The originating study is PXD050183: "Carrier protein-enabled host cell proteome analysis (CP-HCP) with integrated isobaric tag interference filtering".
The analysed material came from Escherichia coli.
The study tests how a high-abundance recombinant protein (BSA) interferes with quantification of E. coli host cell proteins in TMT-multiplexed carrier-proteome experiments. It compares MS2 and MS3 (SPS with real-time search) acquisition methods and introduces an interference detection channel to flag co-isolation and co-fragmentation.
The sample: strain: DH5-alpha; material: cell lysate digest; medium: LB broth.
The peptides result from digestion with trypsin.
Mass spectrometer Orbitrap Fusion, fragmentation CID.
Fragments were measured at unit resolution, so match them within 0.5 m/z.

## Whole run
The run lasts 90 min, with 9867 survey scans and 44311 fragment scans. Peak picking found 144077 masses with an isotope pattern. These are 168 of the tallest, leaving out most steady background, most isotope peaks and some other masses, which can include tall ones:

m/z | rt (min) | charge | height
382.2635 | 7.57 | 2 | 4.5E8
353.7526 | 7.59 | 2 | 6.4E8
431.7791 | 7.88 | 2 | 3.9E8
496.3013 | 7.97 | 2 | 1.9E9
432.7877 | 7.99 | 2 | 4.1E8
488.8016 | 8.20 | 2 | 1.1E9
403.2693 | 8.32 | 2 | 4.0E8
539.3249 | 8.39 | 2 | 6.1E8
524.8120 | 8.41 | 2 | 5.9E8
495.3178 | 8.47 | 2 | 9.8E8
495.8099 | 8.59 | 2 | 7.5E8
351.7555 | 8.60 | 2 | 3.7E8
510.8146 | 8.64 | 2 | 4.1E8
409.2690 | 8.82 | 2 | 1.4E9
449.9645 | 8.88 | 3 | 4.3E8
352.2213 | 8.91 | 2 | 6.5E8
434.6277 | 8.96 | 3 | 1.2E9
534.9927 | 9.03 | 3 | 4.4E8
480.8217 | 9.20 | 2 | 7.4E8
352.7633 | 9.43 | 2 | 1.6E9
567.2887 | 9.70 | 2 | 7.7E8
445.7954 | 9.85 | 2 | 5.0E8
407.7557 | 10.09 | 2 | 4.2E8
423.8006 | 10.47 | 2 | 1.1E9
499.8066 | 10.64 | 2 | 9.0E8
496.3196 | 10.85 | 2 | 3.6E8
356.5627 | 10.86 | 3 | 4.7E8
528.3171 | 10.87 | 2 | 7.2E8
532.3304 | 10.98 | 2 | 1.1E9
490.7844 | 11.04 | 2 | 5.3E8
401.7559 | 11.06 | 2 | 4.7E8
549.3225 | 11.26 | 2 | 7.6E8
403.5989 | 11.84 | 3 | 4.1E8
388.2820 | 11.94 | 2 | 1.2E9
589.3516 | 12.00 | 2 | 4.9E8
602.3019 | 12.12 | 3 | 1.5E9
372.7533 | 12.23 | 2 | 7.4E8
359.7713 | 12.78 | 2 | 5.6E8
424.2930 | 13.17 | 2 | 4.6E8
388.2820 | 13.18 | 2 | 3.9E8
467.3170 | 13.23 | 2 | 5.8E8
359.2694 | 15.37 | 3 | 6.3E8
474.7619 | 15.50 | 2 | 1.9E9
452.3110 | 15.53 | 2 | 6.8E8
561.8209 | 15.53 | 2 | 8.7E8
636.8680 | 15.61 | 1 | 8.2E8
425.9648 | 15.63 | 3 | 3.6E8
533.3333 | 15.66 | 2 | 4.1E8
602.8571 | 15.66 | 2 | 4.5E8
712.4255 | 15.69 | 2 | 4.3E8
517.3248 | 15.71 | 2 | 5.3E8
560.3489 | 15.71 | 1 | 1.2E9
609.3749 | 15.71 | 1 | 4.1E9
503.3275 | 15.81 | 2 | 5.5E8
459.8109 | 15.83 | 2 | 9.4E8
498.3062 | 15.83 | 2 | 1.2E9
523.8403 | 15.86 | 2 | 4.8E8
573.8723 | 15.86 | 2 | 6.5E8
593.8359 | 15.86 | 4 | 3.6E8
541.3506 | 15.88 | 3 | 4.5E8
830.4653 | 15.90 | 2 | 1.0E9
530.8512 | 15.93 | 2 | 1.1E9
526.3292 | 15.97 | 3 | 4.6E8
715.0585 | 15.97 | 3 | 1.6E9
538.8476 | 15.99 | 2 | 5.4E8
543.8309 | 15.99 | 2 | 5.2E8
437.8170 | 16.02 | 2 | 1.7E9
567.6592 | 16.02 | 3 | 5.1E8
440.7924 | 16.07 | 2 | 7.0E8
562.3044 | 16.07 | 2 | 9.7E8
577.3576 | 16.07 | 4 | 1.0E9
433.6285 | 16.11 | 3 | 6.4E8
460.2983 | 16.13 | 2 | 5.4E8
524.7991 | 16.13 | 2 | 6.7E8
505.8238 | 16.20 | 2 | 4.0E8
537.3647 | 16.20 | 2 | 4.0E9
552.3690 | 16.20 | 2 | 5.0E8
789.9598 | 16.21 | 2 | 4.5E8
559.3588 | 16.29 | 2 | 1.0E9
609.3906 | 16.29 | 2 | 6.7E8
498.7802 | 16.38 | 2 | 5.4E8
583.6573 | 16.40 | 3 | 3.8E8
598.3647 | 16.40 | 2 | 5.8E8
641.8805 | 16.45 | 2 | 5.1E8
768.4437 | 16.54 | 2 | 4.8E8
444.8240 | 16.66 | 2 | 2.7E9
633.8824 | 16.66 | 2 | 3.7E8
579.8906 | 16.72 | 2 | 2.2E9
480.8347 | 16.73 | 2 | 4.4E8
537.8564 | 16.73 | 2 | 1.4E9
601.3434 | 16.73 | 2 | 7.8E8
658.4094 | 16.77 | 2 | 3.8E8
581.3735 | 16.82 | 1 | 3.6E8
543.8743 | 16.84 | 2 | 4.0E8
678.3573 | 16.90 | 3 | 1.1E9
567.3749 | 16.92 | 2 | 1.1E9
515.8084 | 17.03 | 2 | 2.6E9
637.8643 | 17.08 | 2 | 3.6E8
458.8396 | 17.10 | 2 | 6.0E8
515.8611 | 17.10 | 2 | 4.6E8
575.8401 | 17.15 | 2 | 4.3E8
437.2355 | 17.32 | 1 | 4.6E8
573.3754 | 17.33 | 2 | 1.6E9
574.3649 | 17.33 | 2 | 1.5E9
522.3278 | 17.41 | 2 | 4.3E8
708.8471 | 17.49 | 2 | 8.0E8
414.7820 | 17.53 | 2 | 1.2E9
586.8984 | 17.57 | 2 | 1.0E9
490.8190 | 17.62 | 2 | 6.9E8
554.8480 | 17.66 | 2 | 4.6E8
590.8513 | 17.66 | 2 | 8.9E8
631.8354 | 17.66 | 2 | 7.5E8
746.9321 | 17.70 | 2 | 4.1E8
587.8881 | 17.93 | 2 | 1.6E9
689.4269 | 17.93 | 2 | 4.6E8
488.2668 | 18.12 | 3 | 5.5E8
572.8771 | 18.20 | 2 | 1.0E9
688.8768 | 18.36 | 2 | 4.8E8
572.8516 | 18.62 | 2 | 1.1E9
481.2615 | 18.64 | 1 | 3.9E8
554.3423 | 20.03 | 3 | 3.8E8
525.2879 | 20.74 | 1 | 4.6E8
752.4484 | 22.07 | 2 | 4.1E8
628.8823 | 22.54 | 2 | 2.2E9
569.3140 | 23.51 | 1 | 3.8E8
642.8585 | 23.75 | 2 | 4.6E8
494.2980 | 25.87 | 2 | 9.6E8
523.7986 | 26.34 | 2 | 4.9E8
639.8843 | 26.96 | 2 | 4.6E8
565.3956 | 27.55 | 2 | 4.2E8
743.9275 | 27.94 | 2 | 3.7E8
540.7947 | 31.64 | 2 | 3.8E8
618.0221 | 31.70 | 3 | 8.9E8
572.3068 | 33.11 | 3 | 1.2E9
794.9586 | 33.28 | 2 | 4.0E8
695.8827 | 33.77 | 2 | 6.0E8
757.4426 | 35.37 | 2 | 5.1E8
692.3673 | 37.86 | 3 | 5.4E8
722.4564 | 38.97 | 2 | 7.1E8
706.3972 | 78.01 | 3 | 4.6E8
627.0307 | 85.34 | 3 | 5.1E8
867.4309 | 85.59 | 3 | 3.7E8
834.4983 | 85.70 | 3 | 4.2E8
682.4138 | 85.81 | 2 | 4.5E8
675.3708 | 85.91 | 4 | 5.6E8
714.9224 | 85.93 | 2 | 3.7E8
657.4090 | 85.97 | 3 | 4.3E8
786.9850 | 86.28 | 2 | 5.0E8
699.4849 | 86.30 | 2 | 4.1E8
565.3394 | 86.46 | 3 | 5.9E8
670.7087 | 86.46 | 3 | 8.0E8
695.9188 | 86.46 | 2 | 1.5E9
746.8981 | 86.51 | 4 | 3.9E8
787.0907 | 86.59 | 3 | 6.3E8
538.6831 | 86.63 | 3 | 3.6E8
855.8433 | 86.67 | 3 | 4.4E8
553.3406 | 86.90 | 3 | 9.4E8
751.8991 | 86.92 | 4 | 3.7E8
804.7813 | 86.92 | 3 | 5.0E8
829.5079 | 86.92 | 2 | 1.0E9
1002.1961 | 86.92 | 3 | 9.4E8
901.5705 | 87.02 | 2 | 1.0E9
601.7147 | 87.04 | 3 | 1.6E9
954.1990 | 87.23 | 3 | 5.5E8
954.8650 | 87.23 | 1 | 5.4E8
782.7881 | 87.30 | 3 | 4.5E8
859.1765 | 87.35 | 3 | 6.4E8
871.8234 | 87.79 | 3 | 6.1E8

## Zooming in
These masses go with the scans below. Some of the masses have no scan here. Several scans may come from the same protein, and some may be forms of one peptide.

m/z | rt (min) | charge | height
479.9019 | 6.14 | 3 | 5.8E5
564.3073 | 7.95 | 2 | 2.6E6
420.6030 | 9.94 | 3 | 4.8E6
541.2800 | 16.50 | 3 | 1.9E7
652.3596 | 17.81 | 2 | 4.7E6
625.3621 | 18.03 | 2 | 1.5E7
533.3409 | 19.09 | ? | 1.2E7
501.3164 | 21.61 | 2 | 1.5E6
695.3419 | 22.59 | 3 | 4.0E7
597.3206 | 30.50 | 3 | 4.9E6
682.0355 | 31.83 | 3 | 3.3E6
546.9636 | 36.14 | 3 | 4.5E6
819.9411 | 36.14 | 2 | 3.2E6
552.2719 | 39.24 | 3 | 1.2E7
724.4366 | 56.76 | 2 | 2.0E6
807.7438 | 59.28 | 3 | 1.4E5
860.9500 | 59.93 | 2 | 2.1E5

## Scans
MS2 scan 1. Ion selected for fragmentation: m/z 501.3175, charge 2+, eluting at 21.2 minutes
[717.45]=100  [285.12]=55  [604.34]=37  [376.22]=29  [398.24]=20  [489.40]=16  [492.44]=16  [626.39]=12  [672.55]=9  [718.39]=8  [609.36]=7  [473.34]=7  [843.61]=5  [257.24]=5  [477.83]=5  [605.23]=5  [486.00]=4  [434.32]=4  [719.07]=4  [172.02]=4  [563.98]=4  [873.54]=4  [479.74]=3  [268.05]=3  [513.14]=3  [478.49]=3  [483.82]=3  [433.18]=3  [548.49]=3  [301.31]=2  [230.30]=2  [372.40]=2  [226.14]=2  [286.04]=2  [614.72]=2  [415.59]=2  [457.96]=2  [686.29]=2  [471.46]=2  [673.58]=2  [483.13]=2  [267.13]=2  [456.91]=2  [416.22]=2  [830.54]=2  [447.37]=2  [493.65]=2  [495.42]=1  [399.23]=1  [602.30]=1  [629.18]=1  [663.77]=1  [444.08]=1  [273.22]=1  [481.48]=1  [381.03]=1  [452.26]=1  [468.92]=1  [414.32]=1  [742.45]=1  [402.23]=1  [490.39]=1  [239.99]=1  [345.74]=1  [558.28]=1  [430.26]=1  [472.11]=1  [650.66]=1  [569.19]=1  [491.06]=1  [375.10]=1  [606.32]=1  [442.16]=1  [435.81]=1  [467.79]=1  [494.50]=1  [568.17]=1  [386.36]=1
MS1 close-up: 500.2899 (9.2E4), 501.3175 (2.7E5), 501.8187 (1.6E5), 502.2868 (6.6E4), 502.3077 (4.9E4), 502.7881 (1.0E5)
Rank 1: NGIIDLK[+229.1629], 0.99
Fragment matches:
172.02  b2
257.24  a3
268.05  b3-NH3
285.12  b3
376.22  y1
398.24  b4
399.23  b4 13C
489.40  y2
490.39  y2 13C
492.44  precursor-H2O++
513.14  b5
604.34  y3
605.23  y3 13C
609.36  b6-NH3
626.39  b6
717.45  y4
718.39  y4 13C

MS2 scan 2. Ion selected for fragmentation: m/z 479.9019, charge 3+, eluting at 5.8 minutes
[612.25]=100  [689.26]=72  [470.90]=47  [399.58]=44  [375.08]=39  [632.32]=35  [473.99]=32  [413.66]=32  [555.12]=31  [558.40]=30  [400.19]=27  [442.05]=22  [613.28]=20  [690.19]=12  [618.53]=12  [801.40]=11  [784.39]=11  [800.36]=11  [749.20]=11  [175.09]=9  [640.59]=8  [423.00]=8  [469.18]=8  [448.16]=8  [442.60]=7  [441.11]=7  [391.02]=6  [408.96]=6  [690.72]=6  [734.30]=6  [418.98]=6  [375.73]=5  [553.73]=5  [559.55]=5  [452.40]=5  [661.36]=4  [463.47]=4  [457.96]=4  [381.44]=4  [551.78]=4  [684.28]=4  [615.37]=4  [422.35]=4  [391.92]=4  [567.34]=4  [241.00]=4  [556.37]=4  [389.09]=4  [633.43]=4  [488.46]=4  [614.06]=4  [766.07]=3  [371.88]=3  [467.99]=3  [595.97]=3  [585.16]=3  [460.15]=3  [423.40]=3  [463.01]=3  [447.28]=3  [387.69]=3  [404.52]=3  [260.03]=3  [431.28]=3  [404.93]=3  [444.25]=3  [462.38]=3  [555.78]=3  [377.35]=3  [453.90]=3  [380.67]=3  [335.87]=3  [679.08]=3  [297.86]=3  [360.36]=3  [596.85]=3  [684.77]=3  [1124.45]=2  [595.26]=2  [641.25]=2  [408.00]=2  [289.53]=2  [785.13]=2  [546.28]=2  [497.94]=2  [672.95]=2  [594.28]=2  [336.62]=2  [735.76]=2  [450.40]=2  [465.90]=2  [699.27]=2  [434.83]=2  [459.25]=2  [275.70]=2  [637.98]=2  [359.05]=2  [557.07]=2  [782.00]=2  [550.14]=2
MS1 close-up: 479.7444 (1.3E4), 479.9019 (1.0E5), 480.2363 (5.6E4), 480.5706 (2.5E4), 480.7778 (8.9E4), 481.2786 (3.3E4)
Rank 1: [+229.1629]-EAQMHGGGHER, 0.99
Fragment matches:
175.09  y1
375.08  y7++
413.66  b5++
442.05  b6++
470.90  b7++
473.99  precursor-H2O+++
555.12  y5
558.40  b3
559.55  b3 13C
612.25  y6
613.28  y6 13C
632.32  b10++
689.26  b4
690.19  b4 13C
749.20  y7

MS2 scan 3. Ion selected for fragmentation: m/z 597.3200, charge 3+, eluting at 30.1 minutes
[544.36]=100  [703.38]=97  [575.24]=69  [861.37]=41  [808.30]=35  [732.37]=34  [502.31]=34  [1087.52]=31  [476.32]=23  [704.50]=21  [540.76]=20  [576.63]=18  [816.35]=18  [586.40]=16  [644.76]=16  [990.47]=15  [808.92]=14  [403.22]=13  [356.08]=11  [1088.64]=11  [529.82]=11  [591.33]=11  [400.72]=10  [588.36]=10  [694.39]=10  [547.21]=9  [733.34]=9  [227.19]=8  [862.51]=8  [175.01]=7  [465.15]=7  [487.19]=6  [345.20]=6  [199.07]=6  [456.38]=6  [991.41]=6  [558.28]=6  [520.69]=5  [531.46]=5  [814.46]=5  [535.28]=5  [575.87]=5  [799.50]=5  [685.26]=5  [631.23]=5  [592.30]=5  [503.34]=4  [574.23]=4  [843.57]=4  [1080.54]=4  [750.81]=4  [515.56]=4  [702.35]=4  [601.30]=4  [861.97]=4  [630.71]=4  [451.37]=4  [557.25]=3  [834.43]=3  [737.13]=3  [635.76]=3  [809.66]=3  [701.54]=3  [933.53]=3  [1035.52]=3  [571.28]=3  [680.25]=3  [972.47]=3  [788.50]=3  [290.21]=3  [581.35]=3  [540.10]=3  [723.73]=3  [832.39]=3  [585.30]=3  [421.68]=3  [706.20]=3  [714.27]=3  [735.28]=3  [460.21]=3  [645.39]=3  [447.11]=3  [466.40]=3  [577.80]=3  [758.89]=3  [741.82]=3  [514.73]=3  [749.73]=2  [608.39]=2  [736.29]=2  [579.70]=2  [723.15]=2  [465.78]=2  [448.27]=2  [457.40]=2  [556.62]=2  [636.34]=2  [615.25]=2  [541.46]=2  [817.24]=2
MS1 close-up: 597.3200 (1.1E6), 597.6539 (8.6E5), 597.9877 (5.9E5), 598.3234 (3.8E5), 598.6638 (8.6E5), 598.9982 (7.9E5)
Rank 1: DMVK[+229.1629]PEEMVVLDR, 0.99
Fragment matches:
175.01  y1
290.21  y2
400.72  b5++
403.22  y3
502.31  y4
503.34  y4 13C
529.82  b7++
544.36  y9++
586.40  b8-H2O++
591.33  precursor-H2O+++
601.30  y5
644.76  b9++
694.39  b10++
703.38  b4
704.50  b4 13C
732.37  y6
733.34  y6 13C
808.30  b12++
861.37  y7
990.47  y8
991.41  y8 13C
1087.52  y9
1088.64  y9 13C

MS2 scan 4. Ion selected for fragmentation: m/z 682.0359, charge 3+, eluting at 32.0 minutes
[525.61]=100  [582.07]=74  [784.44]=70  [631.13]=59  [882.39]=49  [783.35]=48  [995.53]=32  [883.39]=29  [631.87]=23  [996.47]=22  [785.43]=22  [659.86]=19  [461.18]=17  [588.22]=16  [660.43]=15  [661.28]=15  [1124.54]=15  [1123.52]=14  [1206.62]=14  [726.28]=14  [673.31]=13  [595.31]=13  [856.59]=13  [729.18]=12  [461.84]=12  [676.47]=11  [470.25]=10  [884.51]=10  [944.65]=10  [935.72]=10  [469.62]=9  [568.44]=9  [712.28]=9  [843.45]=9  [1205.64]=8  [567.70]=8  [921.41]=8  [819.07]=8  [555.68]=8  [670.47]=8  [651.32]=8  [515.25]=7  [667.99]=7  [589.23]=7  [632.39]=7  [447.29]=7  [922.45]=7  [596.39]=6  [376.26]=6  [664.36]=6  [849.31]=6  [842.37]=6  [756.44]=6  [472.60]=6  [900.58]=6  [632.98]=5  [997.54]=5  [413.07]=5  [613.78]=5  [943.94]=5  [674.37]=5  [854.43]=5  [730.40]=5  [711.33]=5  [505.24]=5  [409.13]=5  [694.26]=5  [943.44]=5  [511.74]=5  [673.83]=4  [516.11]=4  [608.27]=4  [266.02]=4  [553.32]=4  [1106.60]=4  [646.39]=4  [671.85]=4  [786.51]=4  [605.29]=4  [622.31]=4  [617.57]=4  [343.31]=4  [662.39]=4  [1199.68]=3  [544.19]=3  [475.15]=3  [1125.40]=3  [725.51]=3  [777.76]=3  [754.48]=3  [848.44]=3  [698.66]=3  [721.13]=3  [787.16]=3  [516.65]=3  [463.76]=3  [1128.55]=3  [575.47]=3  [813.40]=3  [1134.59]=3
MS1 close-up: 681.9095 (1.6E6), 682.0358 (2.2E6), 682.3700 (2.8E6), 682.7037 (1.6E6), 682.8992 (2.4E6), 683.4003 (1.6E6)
Rank 1: [+229.1629]-SGTLPVHQIVGMGEAYR, 0.99
Fragment matches:
409.13  y3
447.29  a3
461.18  b7++
475.15  b3
525.61  b8++
582.07  b9++
588.22  b4
589.23  b4 13C
595.31  y5
596.39  y5 13C
631.87  b10++
659.86  b11++
725.51  b12++
726.28  y6
729.18  y13++
783.35  y7
784.44  b6
882.39  y8
883.39  y8 13C
921.41  b7
935.72  b16++
995.53  y9
996.47  y9 13C
1123.52  y10

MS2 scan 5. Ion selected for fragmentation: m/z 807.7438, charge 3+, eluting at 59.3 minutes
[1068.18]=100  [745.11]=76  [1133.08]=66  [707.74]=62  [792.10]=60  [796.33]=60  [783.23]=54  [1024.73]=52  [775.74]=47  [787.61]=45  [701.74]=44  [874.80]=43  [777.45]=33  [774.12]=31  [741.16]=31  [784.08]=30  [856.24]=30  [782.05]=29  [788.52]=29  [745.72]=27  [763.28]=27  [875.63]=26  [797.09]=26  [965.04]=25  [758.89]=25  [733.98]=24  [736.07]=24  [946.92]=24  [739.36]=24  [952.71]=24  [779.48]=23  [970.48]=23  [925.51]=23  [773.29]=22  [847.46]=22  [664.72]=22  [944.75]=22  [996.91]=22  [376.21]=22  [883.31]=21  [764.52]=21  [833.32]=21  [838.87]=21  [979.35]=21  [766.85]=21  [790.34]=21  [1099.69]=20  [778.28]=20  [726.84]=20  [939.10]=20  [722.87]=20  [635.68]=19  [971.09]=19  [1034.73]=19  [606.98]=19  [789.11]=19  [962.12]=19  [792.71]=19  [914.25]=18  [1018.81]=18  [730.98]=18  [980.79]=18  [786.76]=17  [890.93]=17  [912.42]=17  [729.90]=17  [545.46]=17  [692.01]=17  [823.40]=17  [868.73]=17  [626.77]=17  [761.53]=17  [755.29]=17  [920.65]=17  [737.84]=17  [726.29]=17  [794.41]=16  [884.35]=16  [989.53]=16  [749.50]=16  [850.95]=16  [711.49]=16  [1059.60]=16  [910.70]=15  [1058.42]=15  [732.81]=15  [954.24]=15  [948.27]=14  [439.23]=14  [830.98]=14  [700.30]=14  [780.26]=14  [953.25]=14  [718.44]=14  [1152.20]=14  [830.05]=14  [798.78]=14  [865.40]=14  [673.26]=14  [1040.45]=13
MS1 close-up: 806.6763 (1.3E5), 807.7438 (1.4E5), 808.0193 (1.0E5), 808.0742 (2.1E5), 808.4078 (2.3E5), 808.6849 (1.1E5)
Rank 1: unknown

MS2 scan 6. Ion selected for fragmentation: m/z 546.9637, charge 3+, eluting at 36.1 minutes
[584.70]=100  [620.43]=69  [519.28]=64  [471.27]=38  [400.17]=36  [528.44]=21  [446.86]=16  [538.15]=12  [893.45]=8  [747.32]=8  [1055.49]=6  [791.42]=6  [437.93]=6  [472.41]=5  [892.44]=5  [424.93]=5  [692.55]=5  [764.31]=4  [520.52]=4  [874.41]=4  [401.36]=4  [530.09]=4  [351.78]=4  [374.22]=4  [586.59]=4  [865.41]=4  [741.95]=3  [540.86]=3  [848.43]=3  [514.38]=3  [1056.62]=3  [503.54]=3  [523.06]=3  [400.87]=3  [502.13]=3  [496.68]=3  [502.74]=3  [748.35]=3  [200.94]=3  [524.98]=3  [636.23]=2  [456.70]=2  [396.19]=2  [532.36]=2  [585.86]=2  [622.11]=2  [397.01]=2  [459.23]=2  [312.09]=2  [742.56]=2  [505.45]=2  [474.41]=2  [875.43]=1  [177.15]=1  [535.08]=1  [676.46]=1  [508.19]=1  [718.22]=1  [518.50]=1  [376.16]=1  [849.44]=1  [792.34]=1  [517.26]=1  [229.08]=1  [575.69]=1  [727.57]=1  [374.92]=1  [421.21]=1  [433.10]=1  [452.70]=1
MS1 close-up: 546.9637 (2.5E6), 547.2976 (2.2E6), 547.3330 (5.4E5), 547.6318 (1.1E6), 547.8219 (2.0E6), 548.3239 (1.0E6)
Rank 1: [+229.1629]-EGFEVTYLAPQR, 0.99
Fragment matches:
374.22  y6++
400.17  y3
424.93  y7++
446.86  b6++
471.27  y4
472.41  y4 13C
519.28  b7-H2O++
528.44  b7++
584.70  b8++
620.43  b9++
747.32  y6
748.35  y6 13C
791.42  b5
792.34  b5 13C
848.43  y7
849.44  y7 13C
874.41  b6-H2O
875.43  b6-H2O 13C
892.44  b6
1055.49  b7
1056.62  b7 13C

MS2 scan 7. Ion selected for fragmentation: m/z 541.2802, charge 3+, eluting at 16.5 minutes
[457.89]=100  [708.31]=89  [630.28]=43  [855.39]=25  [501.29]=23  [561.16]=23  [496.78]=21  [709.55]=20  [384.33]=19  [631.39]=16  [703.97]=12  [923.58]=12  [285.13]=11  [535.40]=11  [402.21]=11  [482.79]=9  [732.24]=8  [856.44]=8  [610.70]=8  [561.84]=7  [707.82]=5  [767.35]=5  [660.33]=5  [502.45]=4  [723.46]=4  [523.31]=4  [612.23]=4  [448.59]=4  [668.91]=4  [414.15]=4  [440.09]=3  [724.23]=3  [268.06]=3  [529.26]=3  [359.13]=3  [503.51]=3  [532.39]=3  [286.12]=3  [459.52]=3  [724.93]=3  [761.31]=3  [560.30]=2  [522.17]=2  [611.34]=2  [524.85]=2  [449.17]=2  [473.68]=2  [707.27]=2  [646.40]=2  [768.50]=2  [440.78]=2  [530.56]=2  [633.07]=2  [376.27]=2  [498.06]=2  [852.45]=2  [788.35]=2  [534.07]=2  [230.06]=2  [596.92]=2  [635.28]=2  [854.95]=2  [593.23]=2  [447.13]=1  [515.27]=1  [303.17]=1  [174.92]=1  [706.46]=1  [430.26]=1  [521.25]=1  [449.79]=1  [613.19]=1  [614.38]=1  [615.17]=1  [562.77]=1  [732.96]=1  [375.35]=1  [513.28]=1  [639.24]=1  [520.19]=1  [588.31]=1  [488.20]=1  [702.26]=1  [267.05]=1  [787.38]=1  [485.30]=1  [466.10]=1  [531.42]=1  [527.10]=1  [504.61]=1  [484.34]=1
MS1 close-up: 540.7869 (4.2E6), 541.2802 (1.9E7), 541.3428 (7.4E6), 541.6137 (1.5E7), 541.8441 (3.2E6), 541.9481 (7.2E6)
Rank 1: [+229.1629]-EAYDFHEVVQR, 0.99
Fragment matches:
285.13  y2-H2O
359.13  b1
384.33  y6++
402.21  y3
457.89  y7++
496.78  b6++
501.29  y4
502.45  y4 13C
535.40  precursor-H2O+++
561.16  b7++
610.70  b8++
630.28  y5
631.39  y5 13C
660.33  b9++
708.31  b4
767.35  y6
768.50  y6 13C
855.39  b5
856.44  b5 13C

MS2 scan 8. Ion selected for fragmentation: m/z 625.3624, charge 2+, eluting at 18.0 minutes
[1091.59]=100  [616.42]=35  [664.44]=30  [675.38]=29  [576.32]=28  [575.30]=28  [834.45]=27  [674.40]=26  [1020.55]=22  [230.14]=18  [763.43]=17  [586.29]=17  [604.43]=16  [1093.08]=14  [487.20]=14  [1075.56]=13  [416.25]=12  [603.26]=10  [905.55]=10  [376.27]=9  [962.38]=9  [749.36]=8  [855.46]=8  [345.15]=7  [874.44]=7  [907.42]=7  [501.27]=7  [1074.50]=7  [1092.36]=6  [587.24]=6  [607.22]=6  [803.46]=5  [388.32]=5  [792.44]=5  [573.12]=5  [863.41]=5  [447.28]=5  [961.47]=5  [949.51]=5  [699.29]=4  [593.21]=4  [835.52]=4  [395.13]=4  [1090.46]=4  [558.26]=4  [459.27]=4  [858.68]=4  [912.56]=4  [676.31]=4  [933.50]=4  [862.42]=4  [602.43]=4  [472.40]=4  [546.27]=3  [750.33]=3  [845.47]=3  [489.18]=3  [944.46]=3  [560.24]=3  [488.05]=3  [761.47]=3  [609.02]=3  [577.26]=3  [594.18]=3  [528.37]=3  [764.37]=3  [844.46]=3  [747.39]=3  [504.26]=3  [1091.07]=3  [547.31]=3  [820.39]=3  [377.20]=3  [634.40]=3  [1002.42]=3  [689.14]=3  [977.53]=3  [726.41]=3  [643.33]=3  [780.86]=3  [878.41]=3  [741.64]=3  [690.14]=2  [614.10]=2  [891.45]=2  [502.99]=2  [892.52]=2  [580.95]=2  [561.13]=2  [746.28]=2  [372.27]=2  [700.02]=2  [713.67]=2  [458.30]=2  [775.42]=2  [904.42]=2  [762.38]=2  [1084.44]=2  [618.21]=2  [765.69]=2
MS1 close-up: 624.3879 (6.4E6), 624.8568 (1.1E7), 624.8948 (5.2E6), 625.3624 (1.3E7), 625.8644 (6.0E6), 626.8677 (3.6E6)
Rank 1: [+229.1629]-WAVGC[+57.0215]AK[+229.1629], 0.98
Fragment matches:
376.27  y1
377.20  y1 13C
388.32  a1
416.25  b1
447.28  y2
459.27  a2
487.20  b2
488.05  b2 13C
586.29  b3
587.24  b3 13C
616.42  precursor-H2O++
643.33  b4
664.44  y4
763.43  y5
764.37  y5 13C
803.46  b5
834.45  y6
835.52  y6 13C
874.44  b6

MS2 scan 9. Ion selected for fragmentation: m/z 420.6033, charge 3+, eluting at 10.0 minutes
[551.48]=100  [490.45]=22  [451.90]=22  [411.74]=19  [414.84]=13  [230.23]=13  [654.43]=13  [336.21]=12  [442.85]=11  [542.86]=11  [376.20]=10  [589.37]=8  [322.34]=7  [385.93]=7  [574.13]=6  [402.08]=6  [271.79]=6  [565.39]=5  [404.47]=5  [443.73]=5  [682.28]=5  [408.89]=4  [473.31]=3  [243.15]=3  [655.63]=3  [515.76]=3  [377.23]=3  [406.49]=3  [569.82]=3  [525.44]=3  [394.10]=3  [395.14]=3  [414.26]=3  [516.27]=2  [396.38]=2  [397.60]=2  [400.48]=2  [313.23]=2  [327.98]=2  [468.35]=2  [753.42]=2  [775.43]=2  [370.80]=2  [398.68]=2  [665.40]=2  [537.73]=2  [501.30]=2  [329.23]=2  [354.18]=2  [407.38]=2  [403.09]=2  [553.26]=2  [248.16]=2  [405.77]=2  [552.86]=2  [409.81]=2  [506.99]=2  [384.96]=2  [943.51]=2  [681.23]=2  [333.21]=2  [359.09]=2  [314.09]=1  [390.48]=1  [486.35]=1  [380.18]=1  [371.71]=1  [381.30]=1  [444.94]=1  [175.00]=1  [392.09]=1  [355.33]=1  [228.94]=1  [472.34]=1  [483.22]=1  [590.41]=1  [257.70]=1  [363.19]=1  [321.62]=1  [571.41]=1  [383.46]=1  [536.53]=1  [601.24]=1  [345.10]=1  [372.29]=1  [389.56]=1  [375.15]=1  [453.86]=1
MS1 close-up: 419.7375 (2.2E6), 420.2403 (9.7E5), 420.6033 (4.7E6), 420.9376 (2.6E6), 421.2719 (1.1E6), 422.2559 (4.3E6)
Rank 1: [+229.1629]-VRGEVNK[+229.1629], 0.99
Fragment matches:
271.79  b3++
336.21  b4++
376.20  y1
377.23  y1 13C
385.93  b5++
414.84  precursor-H2O+++
442.85  b6++
468.35  b2-NH3
473.31  y2-NH3
490.45  y2
525.44  b3-NH3
589.37  y3
590.41  y3 13C
654.43  b4-NH3
775.43  y5

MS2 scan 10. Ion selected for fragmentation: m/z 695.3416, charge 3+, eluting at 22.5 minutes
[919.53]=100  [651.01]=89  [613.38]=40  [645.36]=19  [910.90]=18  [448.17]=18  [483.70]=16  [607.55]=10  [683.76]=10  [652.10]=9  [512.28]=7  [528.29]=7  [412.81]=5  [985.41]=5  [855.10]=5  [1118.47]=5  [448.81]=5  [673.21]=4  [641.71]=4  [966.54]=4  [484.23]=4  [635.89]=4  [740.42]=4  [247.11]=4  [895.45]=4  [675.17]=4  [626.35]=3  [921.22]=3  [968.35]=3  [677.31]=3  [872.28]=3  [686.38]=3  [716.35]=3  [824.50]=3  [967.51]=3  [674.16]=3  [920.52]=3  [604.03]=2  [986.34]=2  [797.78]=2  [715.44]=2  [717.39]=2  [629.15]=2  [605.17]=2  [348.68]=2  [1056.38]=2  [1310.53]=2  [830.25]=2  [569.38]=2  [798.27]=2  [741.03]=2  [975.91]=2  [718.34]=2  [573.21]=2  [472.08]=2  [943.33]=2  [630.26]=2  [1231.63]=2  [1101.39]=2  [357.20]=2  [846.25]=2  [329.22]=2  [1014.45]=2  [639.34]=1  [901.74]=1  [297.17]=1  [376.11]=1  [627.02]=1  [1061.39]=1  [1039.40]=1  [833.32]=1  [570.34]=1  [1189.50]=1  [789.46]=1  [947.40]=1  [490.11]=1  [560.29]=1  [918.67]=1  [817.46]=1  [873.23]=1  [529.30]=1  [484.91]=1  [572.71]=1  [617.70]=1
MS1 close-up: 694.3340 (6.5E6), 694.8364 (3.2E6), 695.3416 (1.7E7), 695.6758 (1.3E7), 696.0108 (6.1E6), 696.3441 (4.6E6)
Rank 1: [+229.1629]-VAGAPAQAAGNNDLDNELD, 0.90
Fragment matches:
247.11  y2
448.17  b8++
483.70  b9++
512.28  b10++
528.29  b4
529.30  b4 13C
626.35  b12++
683.76  b13++
740.42  b14++
824.50  b7
855.10  b16++
895.45  b8
910.90  b17-H2O++ or b17-NH3++
919.53  b17++
966.54  b9
967.51  b9 13C
1118.47  y10

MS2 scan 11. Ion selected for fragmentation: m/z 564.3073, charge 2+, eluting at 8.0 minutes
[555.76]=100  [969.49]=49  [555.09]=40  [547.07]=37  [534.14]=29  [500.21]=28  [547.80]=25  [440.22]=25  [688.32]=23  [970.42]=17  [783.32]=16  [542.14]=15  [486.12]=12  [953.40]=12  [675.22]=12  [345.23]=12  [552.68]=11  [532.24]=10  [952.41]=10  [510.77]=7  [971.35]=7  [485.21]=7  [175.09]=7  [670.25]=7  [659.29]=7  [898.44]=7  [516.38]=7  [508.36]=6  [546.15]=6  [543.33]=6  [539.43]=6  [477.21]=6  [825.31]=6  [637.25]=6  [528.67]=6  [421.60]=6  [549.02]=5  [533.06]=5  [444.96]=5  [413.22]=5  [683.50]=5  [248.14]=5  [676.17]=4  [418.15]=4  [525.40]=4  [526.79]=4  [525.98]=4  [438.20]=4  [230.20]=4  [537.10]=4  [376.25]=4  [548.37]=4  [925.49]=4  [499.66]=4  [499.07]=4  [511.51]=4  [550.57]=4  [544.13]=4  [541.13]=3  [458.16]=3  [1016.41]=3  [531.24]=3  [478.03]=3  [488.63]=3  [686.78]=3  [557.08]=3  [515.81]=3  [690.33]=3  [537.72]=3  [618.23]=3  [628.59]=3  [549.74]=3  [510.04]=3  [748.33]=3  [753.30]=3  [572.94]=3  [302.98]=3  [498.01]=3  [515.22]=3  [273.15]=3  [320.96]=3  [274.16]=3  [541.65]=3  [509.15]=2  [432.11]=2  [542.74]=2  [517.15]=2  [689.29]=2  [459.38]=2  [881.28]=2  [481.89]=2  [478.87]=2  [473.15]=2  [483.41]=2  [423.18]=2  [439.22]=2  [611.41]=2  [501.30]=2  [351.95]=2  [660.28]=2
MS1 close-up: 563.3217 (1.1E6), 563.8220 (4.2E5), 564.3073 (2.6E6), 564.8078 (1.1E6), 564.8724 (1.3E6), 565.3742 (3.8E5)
Rank 1: unknown

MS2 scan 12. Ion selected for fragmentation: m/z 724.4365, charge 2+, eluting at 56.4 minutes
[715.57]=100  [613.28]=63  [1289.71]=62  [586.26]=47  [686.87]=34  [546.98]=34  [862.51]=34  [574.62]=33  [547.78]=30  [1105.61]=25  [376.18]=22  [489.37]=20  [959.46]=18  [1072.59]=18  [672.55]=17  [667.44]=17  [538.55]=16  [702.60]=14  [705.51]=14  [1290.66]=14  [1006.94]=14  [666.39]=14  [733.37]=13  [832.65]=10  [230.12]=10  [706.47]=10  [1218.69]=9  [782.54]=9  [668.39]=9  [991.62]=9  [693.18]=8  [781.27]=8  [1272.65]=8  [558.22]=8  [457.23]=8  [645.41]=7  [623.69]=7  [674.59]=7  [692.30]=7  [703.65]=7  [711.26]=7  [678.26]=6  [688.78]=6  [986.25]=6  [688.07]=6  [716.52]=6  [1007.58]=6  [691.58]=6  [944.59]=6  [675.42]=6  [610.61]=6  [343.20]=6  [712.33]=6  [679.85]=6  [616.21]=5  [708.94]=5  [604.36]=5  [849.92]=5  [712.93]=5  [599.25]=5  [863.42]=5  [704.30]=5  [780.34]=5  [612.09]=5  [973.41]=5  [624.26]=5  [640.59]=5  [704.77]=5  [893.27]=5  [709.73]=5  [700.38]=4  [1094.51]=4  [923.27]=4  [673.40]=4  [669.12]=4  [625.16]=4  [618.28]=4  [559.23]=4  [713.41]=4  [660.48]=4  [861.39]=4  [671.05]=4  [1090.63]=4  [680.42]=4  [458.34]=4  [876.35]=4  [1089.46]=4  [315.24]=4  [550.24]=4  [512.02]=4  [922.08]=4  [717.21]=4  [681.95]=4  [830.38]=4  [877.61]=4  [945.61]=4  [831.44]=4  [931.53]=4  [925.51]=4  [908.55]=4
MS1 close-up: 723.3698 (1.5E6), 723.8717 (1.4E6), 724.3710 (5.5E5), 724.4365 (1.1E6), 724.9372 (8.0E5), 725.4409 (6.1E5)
Rank 1: [+229.1629]-LNEFPELK[+229.1629], 0.99
Fragment matches:
315.24  a1
343.20  b1
376.18  y1
457.23  b2
489.37  y2
586.26  b3
733.37  b4
830.38  b5
862.51  y5
863.42  y5 13C
931.53  a6
959.46  b6
991.62  y6
1072.59  b7
1105.61  y7

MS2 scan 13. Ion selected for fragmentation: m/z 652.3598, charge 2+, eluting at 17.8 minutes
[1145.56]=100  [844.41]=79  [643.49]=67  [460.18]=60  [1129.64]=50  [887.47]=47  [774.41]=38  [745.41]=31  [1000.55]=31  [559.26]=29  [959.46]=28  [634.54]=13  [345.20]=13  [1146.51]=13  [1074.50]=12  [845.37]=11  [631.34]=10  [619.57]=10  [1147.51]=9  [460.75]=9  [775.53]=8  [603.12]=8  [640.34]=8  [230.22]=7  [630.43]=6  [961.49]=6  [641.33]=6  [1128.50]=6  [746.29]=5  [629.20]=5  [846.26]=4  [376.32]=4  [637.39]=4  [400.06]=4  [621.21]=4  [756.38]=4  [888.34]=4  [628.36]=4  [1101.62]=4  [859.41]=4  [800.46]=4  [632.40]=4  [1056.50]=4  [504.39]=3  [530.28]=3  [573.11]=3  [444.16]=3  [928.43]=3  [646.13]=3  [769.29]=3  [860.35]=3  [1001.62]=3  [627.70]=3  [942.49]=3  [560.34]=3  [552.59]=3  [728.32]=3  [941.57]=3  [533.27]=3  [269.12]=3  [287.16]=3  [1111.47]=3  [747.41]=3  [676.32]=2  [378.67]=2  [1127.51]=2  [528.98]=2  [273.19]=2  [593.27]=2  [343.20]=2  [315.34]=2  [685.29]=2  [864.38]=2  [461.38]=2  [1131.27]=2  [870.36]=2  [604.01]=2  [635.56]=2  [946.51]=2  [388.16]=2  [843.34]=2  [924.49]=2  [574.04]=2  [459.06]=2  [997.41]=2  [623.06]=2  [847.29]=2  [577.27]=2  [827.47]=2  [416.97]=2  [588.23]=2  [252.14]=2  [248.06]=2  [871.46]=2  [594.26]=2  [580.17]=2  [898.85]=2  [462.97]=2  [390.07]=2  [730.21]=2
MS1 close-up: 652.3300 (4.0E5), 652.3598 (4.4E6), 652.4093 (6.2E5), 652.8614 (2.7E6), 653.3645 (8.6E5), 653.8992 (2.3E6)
Rank 1: [+229.1629]-DDVSQIIER, 0.99
Fragment matches:
287.16  y2-NH3
345.20  b1
460.18  b2
530.28  y4
559.26  b3
560.34  b3 13C
628.36  b4-H2O
640.34  y5-H2O
643.49  precursor-H2O++
745.41  y6
746.29  y6 13C
756.38  b5-H2O
774.41  b5
775.53  b5 13C
844.41  y7
845.37  y7 13C
870.36  b6-NH3
887.47  b6
888.34  b6 13C
941.57  y8-H2O
942.49  y8-NH3
959.46  y8
1000.55  b7
1001.62  b7 13C
1101.62  a8
1129.64  b8

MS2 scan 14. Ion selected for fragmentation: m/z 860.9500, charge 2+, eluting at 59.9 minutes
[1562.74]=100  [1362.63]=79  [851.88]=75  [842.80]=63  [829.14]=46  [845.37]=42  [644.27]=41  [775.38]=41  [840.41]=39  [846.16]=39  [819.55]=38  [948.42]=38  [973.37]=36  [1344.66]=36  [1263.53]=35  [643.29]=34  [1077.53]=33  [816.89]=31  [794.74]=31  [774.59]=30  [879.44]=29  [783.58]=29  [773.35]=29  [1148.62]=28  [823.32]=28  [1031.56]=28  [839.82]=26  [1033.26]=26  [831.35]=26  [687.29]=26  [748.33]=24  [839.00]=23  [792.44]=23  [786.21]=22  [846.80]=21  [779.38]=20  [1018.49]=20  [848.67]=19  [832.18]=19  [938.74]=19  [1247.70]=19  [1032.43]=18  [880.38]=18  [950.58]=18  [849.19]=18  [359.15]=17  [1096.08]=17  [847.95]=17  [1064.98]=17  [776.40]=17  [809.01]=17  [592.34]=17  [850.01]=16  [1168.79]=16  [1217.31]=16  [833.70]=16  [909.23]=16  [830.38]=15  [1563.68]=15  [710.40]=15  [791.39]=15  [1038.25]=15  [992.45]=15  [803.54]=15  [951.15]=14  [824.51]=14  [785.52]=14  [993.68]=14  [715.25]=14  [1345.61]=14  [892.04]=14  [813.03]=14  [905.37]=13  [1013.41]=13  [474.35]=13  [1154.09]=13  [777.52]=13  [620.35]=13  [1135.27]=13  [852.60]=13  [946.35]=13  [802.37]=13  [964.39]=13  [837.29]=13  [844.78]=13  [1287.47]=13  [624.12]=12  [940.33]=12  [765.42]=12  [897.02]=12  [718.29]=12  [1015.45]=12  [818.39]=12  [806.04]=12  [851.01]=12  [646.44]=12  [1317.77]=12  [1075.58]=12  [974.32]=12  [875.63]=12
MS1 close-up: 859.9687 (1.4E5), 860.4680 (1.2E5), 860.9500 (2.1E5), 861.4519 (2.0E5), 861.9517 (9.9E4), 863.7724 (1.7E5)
Rank 1: [+229.1629]-FGWQAEEAVDIAR, 0.99
Fragment matches:
359.15  y3
474.35  y4
592.34  a3
620.35  b3
644.27  y6
748.33  b4
773.35  y7
791.39  a5
802.37  b5-NH3
819.55  b5
851.88  precursor-H2O++
948.42  b6
973.37  y9
974.32  y9 13C
1077.53  b7
1148.62  b8
1247.70  b9
1287.47  y11
1344.66  y12
1362.63  b10

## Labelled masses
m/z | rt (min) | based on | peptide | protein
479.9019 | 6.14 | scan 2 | [+229.1629]-EAQMHGGGHER | iscS
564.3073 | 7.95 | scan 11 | no label | -
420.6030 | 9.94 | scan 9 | [+229.1629]-VRGEVNK[+229.1629] | ileS
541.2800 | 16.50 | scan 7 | [+229.1629]-EAYDFHEVVQR | ileS
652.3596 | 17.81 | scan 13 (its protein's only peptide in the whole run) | [+229.1629]-DDVSQIIER | ygdR (rests on one peptide)
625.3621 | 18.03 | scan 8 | [+229.1629]-WAVGC[+57.0215]AK[+229.1629] | ileS
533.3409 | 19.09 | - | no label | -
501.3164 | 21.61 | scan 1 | NGIIDLK[+229.1629] | iscS
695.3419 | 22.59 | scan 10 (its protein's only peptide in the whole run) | [+229.1629]-VAGAPAQAAGNNDLDNELD | manY (rests on one peptide)
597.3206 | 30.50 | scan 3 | DMVK[+229.1629]PEEMVVLDR | ileS
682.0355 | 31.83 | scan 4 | [+229.1629]-SGTLPVHQIVGMGEAYR | iscS
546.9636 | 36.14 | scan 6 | [+229.1629]-EGFEVTYLAPQR | iscS
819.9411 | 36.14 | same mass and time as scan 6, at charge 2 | [+229.1629]-EGFEVTYLAPQR | iscS
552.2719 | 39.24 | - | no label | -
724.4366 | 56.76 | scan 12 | [+229.1629]-LNEFPELK[+229.1629] | nfuA
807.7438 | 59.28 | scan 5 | no label | -
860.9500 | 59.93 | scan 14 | [+229.1629]-FGWQAEEAVDIAR | iscS

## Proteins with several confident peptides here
- Scans 1, 2, 4, 6 and 14: 5 peptides of Cysteine desulfurase IscS (iscS, P0A6B9). These scans cover residues 43-55, 117-135, 227-237 and 241-257 of its 404 residues.
- Scans 3, 7, 8 and 9: 4 peptides of Isoleucine--tRNA ligase (ileS, P00956). These scans cover residues 674-693, 704-714 and 815-821 of its 938 residues.